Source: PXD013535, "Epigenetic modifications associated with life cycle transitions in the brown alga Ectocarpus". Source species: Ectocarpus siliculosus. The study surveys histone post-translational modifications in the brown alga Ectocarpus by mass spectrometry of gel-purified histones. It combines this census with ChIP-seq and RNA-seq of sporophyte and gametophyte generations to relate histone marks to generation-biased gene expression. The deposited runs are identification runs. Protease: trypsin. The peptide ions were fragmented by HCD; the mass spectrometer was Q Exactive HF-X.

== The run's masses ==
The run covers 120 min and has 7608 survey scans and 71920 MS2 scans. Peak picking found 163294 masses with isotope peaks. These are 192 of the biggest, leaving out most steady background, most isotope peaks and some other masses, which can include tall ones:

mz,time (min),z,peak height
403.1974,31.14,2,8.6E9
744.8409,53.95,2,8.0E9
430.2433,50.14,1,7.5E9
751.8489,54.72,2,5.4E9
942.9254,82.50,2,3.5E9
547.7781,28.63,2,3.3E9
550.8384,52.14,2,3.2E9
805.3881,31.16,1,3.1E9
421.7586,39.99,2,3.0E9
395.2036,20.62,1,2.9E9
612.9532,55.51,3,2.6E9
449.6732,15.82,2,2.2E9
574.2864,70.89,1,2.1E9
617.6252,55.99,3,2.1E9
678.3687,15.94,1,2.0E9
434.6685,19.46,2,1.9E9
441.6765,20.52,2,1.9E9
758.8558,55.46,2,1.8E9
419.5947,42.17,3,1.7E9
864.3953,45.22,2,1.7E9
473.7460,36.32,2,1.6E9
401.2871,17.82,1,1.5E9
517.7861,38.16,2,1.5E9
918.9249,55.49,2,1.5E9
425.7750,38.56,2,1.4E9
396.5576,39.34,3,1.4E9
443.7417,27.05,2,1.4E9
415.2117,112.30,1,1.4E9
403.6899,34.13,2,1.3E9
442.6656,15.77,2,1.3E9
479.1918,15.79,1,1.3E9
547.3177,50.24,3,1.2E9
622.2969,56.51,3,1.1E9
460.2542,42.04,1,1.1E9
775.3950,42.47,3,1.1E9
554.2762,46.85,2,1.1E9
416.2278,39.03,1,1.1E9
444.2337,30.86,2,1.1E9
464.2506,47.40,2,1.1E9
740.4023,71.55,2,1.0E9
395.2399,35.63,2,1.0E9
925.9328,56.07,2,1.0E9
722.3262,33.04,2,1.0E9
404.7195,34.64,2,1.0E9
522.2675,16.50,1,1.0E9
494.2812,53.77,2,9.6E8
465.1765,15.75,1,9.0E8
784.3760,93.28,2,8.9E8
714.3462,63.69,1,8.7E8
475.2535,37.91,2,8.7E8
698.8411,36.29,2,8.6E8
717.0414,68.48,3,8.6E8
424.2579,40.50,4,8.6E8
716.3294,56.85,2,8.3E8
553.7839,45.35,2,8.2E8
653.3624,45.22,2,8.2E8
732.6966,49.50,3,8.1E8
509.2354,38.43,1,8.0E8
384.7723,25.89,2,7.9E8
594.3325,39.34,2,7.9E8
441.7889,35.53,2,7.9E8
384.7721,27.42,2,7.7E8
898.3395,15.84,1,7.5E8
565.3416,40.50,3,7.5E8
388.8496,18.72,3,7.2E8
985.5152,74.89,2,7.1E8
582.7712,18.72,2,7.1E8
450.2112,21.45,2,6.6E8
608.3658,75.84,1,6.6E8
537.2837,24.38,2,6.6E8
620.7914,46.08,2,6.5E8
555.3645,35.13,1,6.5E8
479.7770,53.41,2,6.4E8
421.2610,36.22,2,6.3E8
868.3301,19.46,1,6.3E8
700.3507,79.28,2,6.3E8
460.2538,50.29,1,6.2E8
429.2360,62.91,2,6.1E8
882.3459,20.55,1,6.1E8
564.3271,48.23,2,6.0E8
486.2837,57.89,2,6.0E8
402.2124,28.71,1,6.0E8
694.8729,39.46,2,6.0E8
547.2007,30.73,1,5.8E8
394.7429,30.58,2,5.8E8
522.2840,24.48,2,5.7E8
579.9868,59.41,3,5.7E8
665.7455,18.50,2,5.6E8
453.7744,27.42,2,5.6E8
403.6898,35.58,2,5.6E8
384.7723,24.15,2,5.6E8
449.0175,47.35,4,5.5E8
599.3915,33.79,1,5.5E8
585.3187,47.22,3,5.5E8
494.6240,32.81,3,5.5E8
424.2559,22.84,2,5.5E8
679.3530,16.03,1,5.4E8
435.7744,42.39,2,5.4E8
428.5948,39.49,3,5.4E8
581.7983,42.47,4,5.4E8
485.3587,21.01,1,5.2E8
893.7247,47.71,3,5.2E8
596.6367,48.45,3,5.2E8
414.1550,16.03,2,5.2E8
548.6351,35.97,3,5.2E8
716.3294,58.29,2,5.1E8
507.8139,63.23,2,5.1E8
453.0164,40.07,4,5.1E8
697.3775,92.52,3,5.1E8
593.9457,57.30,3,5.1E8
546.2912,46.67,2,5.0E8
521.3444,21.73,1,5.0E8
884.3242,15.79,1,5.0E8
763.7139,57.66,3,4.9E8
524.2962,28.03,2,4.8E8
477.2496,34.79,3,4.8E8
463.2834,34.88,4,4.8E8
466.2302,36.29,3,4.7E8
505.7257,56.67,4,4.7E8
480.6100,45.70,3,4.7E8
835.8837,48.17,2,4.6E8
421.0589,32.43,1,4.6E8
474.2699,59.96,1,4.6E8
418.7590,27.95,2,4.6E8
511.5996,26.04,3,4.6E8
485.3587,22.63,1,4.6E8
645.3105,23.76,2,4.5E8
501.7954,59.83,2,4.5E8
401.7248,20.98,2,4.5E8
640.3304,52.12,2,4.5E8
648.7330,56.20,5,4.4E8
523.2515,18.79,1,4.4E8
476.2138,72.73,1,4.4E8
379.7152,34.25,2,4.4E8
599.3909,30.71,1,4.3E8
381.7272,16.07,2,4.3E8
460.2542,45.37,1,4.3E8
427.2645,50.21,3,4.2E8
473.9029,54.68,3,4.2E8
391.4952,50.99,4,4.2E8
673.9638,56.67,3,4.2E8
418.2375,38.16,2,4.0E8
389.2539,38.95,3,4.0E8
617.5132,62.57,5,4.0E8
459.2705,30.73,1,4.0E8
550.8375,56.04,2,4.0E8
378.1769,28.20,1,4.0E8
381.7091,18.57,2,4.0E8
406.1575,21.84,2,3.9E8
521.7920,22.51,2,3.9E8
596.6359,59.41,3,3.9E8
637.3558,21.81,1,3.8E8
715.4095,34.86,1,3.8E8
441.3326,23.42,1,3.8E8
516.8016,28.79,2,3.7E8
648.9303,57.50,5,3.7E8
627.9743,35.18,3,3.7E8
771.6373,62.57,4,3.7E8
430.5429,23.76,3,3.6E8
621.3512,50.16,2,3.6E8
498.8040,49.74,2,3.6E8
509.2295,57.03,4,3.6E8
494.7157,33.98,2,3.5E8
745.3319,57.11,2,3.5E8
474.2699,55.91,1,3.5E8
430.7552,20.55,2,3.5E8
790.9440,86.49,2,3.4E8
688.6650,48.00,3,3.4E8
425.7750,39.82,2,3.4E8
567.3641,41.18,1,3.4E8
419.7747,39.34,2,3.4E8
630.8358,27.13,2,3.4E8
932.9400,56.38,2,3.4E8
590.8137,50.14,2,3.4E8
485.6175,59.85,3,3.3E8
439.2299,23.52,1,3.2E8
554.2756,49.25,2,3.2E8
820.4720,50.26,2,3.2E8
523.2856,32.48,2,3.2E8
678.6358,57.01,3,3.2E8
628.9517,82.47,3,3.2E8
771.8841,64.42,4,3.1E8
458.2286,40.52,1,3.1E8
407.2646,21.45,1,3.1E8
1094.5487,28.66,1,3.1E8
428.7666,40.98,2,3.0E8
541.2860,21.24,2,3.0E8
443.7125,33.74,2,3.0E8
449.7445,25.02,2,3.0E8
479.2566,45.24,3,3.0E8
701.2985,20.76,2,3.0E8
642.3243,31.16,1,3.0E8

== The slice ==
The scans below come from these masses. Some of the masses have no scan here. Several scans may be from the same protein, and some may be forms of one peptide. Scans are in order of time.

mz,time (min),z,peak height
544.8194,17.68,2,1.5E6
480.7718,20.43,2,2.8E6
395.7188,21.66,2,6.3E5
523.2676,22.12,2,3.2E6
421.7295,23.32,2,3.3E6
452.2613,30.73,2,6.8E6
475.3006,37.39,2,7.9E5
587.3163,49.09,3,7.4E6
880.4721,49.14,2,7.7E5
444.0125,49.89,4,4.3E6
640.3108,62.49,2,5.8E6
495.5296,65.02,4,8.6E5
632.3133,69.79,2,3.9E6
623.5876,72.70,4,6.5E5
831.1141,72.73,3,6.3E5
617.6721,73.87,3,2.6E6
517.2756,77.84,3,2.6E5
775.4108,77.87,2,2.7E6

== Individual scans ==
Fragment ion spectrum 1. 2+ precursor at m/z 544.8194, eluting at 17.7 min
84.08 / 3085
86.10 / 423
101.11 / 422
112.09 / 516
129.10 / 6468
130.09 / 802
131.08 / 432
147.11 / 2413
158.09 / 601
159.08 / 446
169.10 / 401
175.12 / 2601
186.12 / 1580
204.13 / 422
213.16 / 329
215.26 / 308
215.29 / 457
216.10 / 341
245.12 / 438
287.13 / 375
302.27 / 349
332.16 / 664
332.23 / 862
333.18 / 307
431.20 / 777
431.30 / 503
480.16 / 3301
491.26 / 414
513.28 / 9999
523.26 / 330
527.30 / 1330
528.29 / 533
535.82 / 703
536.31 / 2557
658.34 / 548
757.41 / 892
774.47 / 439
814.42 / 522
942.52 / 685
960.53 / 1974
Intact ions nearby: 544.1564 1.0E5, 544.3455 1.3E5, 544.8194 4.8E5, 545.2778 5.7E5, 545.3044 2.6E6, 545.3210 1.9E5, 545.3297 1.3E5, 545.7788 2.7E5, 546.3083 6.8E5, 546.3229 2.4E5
Match: KGETEIVGKK
Probability: 0.99
Peak annotations:
| m/z | ion |
|---|---|
| 84.08 | immonium K-17 |
| 86.10 | immonium L/I |
| 101.11 | a1 |
| 129.10 | y1-18 |
| 130.09 | y1-17 |
| 147.11 | y1 |
| 169.10 | b2-17 |
| 186.12 | b2 |
| 332.23 | y3 |
| 431.30 | y4 |
| 535.82 | precursor-18(2+) |
| 536.31 | precursor-17(2+) |
| 658.34 | b6 |
| 757.41 | b7 |
| 774.47 | y7 |
| 814.42 | b8 |
| 942.52 | b9 |
| 960.53 | y9 |

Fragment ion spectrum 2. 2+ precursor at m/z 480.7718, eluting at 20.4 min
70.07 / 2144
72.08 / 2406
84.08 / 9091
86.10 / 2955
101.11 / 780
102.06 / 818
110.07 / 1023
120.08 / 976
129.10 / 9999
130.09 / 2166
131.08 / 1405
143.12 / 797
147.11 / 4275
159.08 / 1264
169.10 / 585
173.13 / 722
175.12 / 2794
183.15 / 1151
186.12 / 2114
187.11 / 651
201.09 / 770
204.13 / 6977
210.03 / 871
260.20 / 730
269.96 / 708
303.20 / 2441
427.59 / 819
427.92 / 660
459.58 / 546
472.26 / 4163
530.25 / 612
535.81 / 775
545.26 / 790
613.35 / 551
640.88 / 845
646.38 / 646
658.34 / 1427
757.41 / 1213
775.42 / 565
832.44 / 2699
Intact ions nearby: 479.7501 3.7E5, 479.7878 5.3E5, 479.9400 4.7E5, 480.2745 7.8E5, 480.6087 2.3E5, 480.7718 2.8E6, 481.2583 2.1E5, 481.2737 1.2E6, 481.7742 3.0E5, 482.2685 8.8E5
Against scan 1, this peptide measures about 128.10 Da lighter. Shared peaks include that scan's b2, b6, b7 and y1. Moved by the same mass: that scan's y3 to 204.13 (y2 here), y4 to 303.20 (y3 here), y7 to 646.38 (y6 here), y9 to 832.44 (y8 here).
Match: KGETEIVGK
Probability: 0.99
Peak annotations:
| m/z | ion |
|---|---|
| 72.08 | immonium V |
| 84.08 | immonium K-17 |
| 86.10 | immonium L/I |
| 101.11 | a1 |
| 102.06 | immonium E |
| 129.10 | y1-18 |
| 130.09 | y1-17 |
| 147.11 | y1 |
| 169.10 | b2-17 |
| 186.12 | b2 |
| 187.11 | y2-17 |
| 204.13 | y2 |
| 303.20 | y3 |
| 472.26 | precursor-17(2+) |
| 545.26 | b5 |
| 646.38 | y6 |
| 658.34 | b6 |
| 757.41 | b7 |
| 775.42 | y7 |
| 832.44 | y8 |

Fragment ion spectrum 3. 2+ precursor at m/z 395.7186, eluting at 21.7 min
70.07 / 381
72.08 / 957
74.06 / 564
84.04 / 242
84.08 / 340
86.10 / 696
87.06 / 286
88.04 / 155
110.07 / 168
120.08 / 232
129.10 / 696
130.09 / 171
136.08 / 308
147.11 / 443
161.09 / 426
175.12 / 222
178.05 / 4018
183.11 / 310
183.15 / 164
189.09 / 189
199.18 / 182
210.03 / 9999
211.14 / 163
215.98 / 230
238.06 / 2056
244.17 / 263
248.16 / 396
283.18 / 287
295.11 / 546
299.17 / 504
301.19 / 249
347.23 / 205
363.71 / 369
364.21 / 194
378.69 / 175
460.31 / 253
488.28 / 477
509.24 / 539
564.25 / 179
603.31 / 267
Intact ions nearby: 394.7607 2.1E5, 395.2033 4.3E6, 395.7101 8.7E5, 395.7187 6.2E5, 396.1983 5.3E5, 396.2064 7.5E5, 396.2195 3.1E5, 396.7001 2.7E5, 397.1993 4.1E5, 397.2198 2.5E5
Match: NSELVTK
Probability: 0.80
Peak annotations:
| m/z | ion |
|---|---|
| 72.08 | immonium V |
| 74.06 | immonium T |
| 84.04 | immonium E-18 |
| 84.08 | immonium K-17 |
| 86.10 | immonium L/I |
| 87.06 | a1 |
| 129.10 | y1-18 |
| 130.09 | y1-17 |
| 147.11 | y1 |
| 248.16 | y2 |
| 347.23 | y3 |
| 460.31 | y4 |

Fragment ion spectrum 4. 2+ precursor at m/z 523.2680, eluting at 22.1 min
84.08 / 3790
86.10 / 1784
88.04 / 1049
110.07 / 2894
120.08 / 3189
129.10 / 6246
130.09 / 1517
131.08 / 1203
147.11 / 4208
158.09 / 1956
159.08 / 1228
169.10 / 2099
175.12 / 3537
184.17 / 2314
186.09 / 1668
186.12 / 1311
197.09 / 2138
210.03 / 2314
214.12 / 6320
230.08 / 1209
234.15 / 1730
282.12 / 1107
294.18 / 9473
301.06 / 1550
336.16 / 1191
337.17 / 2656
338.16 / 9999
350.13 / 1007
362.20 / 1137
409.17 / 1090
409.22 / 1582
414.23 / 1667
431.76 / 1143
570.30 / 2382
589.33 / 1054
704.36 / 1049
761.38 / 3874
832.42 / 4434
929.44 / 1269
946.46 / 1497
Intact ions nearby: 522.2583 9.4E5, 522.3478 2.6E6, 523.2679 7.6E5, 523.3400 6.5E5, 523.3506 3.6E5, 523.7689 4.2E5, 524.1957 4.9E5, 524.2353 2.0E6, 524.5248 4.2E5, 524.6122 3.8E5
Match: VNAGDNLQSK
Probability: 0.99
Peak annotations:
| m/z | ion |
|---|---|
| 84.08 | immonium K-17 |
| 86.10 | immonium L/I |
| 88.04 | immonium D |
| 129.10 | y1-18 |
| 130.09 | y1-17 |
| 147.11 | y1 |
| 186.12 | a2 |
| 197.09 | b2-17 |
| 214.12 | b2 |
| 234.15 | y2 |
| 362.20 | y3 |
| 589.33 | y5 |
| 704.36 | y6 |
| 761.38 | y7 |
| 832.42 | y8 |
| 929.44 | y9-17 |
| 946.46 | y9 |

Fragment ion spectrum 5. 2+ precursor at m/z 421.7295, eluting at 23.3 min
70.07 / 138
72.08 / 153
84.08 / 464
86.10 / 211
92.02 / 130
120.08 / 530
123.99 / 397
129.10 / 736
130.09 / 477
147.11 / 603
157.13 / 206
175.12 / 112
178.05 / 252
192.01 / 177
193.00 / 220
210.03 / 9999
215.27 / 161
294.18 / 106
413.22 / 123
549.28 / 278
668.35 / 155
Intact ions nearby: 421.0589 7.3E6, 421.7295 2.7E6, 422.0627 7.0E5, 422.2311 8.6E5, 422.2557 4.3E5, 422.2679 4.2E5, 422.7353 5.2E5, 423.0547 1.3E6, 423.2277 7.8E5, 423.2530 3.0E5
Match: RFSGTFK
Probability: 0.50
Peak annotations:
| m/z | ion |
|---|---|
| 84.08 | immonium K-17 |
| 120.08 | immonium F |
| 129.10 | y1-18 |
| 130.09 | y1-17 |
| 147.11 | y1 |
| 294.18 | y2 |
| 413.22 | precursor-17(2+) |
| 549.28 | b5 |
| 668.35 | y6-18 |

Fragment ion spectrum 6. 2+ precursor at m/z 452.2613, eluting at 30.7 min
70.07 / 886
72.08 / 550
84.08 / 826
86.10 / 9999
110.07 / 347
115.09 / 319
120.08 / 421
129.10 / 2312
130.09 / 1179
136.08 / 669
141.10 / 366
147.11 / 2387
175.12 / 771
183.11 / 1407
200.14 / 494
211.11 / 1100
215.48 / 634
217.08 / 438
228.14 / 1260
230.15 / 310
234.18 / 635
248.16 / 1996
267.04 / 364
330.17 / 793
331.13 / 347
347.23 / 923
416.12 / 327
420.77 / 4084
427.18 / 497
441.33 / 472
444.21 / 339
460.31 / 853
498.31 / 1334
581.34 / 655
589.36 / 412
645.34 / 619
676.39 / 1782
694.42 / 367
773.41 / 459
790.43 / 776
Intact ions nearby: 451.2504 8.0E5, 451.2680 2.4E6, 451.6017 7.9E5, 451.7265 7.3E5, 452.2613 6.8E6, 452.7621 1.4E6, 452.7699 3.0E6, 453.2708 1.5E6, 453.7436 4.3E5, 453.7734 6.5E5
Match: LNSELVTK
Probability: 0.99
Peak annotations:
| m/z | ion |
|---|---|
| 72.08 | immonium V |
| 84.08 | immonium K-17 |
| 86.10 | immonium L/I |
| 129.10 | y1-18 |
| 130.09 | y1-17 |
| 147.11 | y1 |
| 200.14 | a2 |
| 211.11 | b2-17 |
| 217.08 | internal SE |
| 228.14 | b2 |
| 230.15 | y2-18 |
| 248.16 | y2 |
| 330.17 | internal SEL |
| 331.13 | internal NSE |
| 347.23 | y3 |
| 427.18 | b4-17 |
| 444.21 | b4 |
| 460.31 | y4 |
| 589.36 | y5 |
| 676.39 | y6 |
| 773.41 | y7-17 |
| 790.43 | y7 |

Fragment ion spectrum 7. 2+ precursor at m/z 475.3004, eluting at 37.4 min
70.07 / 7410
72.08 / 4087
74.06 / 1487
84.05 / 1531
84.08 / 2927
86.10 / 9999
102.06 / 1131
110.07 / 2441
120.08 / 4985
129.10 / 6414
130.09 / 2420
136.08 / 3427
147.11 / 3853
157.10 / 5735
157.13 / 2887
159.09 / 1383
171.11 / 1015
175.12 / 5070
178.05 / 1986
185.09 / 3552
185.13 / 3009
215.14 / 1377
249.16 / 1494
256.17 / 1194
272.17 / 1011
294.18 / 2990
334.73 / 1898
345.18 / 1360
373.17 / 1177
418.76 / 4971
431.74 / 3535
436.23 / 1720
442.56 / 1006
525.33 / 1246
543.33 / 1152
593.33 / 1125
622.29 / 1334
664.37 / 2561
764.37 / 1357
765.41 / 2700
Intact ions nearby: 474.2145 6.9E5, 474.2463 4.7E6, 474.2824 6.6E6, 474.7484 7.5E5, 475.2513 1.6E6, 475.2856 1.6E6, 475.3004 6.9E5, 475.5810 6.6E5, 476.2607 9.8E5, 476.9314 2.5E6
Match: LPTIPRPR
Probability: 0.70
Peak annotations:
| m/z | ion |
|---|---|
| 70.07 | immonium P |
| 74.06 | immonium T |
| 86.10 | immonium L/I |
| 175.12 | y1 |
| 272.17 | y2 |
| 294.18 | b3-18 |
| 418.76 | y7(2+) |
| 525.33 | y4 |

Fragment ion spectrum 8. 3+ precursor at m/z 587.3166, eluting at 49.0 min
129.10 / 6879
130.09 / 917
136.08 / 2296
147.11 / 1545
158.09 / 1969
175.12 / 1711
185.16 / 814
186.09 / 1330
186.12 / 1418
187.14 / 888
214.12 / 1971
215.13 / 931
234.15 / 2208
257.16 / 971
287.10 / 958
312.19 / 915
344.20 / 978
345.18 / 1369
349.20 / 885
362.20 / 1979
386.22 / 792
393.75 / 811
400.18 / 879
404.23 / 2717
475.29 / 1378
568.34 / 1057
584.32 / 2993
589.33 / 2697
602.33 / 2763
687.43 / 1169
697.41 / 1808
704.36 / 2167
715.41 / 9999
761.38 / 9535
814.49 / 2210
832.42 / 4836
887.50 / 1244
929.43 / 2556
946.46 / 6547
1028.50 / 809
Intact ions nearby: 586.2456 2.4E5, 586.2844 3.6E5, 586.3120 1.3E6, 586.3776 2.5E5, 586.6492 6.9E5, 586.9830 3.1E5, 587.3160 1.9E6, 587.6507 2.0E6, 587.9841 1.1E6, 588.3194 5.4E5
Relative to scan 4, this peptide measures about 714.41 Da heavier. Shared peaks include that scan's y1, y2, y3, y5, y6, y7, y8 and y9.
Match: AGKFPTLVNAGDNLQSK
Probability: 0.99
Peak annotations:
| m/z | ion |
|---|---|
| 129.10 | y1-18 |
| 130.09 | y1-17 |
| 147.11 | y1 |
| 158.09 | internal NA-28 |
| 186.09 | internal NA |
| 186.12 | internal GK |
| 214.12 | internal VN |
| 234.15 | y2 |
| 257.16 | b3 |
| 287.10 | internal GDN |
| 312.19 | internal PTL |
| 344.20 | y3-18 |
| 345.18 | y3-17 |
| 349.20 | b7-18(2+) |
| 362.20 | y3 |
| 386.22 | b4-18 |
| 400.18 | internal GDNL |
| 404.23 | b4 |
| 475.29 | y4 |
| 584.32 | b6-18 |
| 589.33 | y5 |
| 602.33 | b6 |
| 697.41 | b7-18 |
| 704.36 | y6 |
| 715.41 | b7 |
| 761.38 | y7 |
| 814.49 | b8 |
| 832.42 | y8 |
| 929.43 | y9-17 |
| 946.46 | y9 |
| 1028.50 | y10-17 |

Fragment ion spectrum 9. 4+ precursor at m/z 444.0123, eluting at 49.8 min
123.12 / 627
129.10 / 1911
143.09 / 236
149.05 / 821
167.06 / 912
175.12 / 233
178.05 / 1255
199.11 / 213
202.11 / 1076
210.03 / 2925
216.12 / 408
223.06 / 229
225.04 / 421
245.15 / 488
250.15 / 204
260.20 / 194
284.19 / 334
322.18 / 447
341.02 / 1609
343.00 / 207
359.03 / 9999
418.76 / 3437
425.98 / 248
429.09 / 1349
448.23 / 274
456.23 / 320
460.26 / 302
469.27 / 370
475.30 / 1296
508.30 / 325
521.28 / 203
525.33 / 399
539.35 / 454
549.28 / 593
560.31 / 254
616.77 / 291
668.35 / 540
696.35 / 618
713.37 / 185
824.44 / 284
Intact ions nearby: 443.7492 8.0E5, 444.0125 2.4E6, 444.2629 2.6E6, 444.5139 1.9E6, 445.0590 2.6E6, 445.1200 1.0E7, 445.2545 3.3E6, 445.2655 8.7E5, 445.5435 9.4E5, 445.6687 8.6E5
Match: RFSGTFKLPTIPRPR
Probability: 0.99
Peak annotations:
| m/z | ion |
|---|---|
| 175.12 | y1 |
| 418.76 | y7(2+) |
| 448.23 | b4 |
| 460.26 | b8-18(2+) |
| 469.27 | b8(2+) |
| 475.30 | y8(2+) |
| 508.30 | y4-17 |
| 521.28 | a5 |
| 525.33 | y4 |
| 539.35 | y9(2+) |
| 549.28 | b5 |
| 668.35 | a6 |
| 696.35 | b6 |
| 824.44 | b7 |

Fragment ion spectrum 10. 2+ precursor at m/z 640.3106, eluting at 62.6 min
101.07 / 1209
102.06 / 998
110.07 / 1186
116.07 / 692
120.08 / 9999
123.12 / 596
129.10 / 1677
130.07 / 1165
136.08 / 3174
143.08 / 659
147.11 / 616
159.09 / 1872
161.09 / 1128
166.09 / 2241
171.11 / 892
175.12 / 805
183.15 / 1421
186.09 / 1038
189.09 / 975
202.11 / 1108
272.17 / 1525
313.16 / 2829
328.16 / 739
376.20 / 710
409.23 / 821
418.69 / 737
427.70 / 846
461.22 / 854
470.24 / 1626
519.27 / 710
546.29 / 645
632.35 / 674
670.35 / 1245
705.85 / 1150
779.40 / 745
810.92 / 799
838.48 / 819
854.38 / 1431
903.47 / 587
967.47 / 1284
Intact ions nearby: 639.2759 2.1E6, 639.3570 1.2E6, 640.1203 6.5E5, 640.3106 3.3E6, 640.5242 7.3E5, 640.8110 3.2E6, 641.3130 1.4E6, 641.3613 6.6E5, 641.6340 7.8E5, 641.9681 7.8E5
Match: STM[Oxidation]GPVHQIFF
Probability: 0.90
Peak annotations:
| m/z | ion |
|---|---|
| 101.07 | immonium Q |
| 110.07 | immonium H |
| 120.08 | immonium F |
| 161.09 | a2 |
| 166.09 | y1 |
| 189.09 | b2 |
| 313.16 | y2 |
| 418.69 | b8-18(2+) |
| 427.70 | b8(2+) |
| 854.38 | b8 |
| 903.47 | b9-64 |
| 967.47 | b9 |

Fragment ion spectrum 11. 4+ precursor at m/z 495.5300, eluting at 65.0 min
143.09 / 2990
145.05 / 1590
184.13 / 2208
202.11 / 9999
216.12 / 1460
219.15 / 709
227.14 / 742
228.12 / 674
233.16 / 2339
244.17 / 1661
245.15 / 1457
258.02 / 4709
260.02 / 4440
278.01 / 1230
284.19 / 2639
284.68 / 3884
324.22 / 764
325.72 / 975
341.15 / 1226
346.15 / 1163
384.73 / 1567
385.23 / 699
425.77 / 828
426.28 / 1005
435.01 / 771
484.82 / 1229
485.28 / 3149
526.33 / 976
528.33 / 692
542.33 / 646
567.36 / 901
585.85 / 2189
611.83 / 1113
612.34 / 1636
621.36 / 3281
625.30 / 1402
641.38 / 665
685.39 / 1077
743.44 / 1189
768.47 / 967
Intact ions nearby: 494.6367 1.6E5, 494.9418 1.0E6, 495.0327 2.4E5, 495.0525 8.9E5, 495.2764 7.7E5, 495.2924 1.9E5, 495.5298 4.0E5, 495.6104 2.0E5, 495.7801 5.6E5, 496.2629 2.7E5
Match: KYDAFLASDSLIK[Methyl]QIPR
Probability: 0.80
Also possible: KYDAFLASDSLIKQIPR[Methyl] (prob. 0.10)
Too few site-determining ions to place the modification firmly.
Peak annotations, taking the likeliest candidate:
| m/z | ion |
|---|---|
| 484.82 | y8(2+) |
| 542.33 | y9(2+) |
| 585.85 | y10(2+) |
| 621.36 | y11(2+) |
| 625.30 | b5 |

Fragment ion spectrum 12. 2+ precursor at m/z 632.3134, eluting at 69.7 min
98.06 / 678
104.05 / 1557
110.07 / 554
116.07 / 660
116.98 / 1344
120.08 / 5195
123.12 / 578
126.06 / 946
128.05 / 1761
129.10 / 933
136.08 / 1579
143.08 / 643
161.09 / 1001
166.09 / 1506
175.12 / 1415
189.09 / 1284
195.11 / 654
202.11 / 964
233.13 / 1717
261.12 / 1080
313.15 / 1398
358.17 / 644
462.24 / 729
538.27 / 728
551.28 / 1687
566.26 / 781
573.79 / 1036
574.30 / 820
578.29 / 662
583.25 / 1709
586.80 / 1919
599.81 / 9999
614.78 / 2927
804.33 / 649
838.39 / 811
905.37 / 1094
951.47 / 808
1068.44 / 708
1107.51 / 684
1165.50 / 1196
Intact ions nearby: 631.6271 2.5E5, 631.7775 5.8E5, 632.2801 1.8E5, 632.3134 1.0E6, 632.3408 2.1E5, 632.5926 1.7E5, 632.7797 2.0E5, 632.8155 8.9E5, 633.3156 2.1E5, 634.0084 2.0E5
Against scan 10, the neutral mass is about 15.99 Da lighter. The peaks in common include scan 10's b2, y1 and y2. Moved by the same mass: scan 10's b8 to 838.39, b9 to 951.47.
Match: STMGPVHQIFF
Probability: 0.90
Peak annotations:
| m/z | ion |
|---|---|
| 104.05 | immonium M |
| 110.07 | immonium H |
| 120.08 | immonium F |
| 161.09 | a2 |
| 166.09 | y1 |
| 189.09 | b2 |
| 313.15 | y2 |
| 462.24 | internal PVHQ |
| 538.27 | y9(2+) |
| 838.39 | b8 |
| 951.47 | b9 |

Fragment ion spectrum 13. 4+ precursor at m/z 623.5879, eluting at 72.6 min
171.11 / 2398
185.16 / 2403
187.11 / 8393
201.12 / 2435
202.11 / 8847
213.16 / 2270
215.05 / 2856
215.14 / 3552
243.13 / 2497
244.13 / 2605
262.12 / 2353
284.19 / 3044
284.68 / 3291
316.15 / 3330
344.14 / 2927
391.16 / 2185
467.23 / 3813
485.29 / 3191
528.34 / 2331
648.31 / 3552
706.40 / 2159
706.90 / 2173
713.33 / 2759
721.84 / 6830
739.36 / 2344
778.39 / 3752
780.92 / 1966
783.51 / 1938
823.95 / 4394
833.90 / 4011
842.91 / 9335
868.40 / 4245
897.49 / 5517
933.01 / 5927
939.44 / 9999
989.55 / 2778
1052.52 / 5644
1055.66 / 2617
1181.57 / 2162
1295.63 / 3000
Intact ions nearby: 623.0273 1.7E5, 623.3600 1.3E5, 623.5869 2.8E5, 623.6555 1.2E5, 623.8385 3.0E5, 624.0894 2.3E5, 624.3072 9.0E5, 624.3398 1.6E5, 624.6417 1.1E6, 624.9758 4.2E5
Match: AVDDILAFSAGETIKKGETEIVGK
Probability: 0.60
Peak annotations:
| m/z | ion |
|---|---|
| 171.11 | b2 |
| 187.11 | y2-17 |
| 823.95 | y16(2+) |
| 897.49 | y17(2+) |
| 933.01 | y18(2+) |
| 989.55 | y19(2+) |

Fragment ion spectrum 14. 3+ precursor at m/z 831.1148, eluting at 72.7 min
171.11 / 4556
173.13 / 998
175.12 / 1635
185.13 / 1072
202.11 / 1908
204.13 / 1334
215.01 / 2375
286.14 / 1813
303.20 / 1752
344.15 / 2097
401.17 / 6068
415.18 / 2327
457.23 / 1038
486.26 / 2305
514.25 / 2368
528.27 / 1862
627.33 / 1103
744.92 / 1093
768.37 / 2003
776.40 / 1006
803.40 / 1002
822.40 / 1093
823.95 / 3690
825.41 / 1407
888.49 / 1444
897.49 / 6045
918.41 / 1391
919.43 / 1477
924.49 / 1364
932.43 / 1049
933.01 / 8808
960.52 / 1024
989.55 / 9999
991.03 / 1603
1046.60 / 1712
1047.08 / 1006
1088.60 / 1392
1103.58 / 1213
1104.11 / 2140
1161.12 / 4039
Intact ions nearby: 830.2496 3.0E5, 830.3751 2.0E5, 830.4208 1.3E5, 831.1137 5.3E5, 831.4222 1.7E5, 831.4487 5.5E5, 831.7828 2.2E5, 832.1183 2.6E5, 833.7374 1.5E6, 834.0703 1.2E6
Match: AVDDILAFSAGETIKKGETEIVGK
Probability: 0.90
Peak annotations:
| m/z | ion |
|---|---|
| 171.11 | b2 |
| 185.13 | internal LA |
| 204.13 | y2 |
| 286.14 | b3 |
| 303.20 | y3 |
| 344.15 | internal DDI |
| 401.17 | b4 |
| 457.23 | internal DDIL |
| 486.26 | a5 |
| 514.25 | b5 |
| 744.92 | y14(2+) |
| 823.95 | y16(2+) |
| 888.49 | y17-18(2+) |
| 897.49 | y17(2+) |
| 924.49 | y18-17(2+) |
| 933.01 | y18(2+) |
| 989.55 | y19(2+) |
| 1161.12 | y22(2+) |

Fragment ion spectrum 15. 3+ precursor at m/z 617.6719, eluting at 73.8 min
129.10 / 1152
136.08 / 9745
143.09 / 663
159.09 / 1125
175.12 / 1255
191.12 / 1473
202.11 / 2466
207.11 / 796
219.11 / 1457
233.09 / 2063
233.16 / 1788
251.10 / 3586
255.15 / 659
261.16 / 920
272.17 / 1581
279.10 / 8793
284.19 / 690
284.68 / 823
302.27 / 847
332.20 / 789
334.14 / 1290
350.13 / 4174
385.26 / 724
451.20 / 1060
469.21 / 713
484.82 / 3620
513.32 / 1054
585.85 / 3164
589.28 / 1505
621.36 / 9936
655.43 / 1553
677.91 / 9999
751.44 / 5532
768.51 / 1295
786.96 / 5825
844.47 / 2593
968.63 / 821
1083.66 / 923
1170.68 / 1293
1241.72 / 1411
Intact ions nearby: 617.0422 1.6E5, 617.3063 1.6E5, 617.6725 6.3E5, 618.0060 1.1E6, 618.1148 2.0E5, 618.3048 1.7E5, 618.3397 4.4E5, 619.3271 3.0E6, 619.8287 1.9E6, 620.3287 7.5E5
Match: YDAFLASDSLIK[Methyl]QIPR
Probability: 0.99
Peak annotations:
| m/z | ion |
|---|---|
| 136.08 | immonium Y |
| 175.12 | y1 |
| 191.12 | internal AF-28 |
| 219.11 | internal AF |
| 233.16 | internal FL-28 |
| 251.10 | a2 |
| 255.15 | y2-17 |
| 261.16 | internal FL |
| 272.17 | y2 |
| 279.10 | b2 |
| 332.20 | internal AFL |
| 334.14 | internal DAF |
| 350.13 | b3 |
| 385.26 | y3 |
| 484.82 | y8(2+) |
| 513.32 | y4 |
| 585.85 | y10(2+) |
| 621.36 | y11(2+) |
| 655.43 | y5 |
| 677.91 | y12(2+) |
| 751.44 | y13(2+) |
| 768.51 | y6 |
| 786.96 | y14(2+) |
| 844.47 | y15(2+) |
| 968.63 | y8 |
| 1083.66 | y9 |
| 1170.68 | y10 |
| 1241.72 | y11 |

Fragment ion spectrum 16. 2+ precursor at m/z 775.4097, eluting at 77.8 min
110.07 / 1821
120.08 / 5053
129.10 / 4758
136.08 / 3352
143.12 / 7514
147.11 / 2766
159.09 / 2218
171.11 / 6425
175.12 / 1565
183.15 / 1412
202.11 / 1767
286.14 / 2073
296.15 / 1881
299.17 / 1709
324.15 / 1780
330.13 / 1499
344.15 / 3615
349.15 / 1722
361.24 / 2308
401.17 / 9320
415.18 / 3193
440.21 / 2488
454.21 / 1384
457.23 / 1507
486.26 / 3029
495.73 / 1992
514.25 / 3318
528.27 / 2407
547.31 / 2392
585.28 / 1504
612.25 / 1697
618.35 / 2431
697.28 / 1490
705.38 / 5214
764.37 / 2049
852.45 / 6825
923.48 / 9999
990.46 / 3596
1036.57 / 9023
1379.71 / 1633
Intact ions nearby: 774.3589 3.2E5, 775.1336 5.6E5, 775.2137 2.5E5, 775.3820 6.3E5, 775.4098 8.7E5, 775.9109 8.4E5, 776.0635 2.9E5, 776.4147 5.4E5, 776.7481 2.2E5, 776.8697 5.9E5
Against scan 14, this peptide measures about 941.52 Da lighter. Recurring here: scan 14's b2, b3, b4 and b5.
Match: AVDDILAFSAGETIK
Probability: 0.99
Peak annotations:
| m/z | ion |
|---|---|
| 120.08 | immonium F |
| 129.10 | y1-18 |
| 143.12 | a2 |
| 147.11 | y1 |
| 171.11 | b2 |
| 286.14 | b3 |
| 330.13 | internal VDD |
| 344.15 | internal DDI |
| 361.24 | y3 |
| 401.17 | b4 |
| 457.23 | internal DDIL |
| 486.26 | a5 |
| 514.25 | b5 |
| 547.31 | y5 |
| 618.35 | y6 |
| 705.38 | y7 |
| 852.45 | y8 |
| 923.48 | y9 |
| 1036.57 | y10 |
| 1379.71 | y13 |

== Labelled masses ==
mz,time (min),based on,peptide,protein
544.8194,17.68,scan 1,KGETEIVGKK,60S ribosomal protein L10A (D8LNU8)
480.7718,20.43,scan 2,KGETEIVGK,60S ribosomal protein L10A (D8LNU8)
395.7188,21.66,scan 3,NSELVTK (uncertain),"60S ribosomal protein L10A (D8LNU8), if the peptide is right"
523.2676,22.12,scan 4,VNAGDNLQSK,60S ribosomal protein L10A (D8LNU8)
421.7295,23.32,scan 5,RFSGTFK (only a guess),"60S ribosomal protein L10A (D8LNU8), if the peptide is right"
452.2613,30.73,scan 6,LNSELVTK,60S ribosomal protein L10A (D8LNU8)
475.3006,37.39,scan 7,LPTIPRPR (uncertain),"60S ribosomal protein L10A (D8LNU8), if the peptide is right"
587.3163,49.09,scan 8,AGKFPTLVNAGDNLQSK,60S ribosomal protein L10A (D8LNU8)
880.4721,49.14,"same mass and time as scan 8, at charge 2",AGKFPTLVNAGDNLQSK,60S ribosomal protein L10A (D8LNU8)
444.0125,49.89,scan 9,RFSGTFKLPTIPRPR,60S ribosomal protein L10A (D8LNU8)
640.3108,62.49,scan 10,STM[Oxidation]GPVHQIFF,60S ribosomal protein L10A (D8LNU8)
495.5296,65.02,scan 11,KYDAFLASDSLIK[Methyl]QIPR (site uncertain),60S ribosomal protein L10A (D8LNU8)
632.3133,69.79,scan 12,STMGPVHQIFF,60S ribosomal protein L10A (D8LNU8)
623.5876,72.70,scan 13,AVDDILAFSAGETIKKGETEIVGK (uncertain),"60S ribosomal protein L10A (D8LNU8), if the peptide is right"
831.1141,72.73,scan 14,AVDDILAFSAGETIKKGETEIVGK,60S ribosomal protein L10A (D8LNU8)
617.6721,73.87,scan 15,YDAFLASDSLIK[Methyl]QIPR,60S ribosomal protein L10A (D8LNU8)
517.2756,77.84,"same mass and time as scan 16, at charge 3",AVDDILAFSAGETIK,60S ribosomal protein L10A (D8LNU8)
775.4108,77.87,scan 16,AVDDILAFSAGETIK,60S ribosomal protein L10A (D8LNU8)

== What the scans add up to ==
- Scans 1, 2, 4, 6, 8, 9, 10, 11, 12, 14, 15 and 16: 11 peptides of 60S ribosomal protein L10A (Esi_0005_0219, D8LNU8). These scans cover residues 5-37, 60-74, 118-134, 143-159 and 220-230 of its 230 residues. Scans 3, 5, 7 and 13 may belong here too.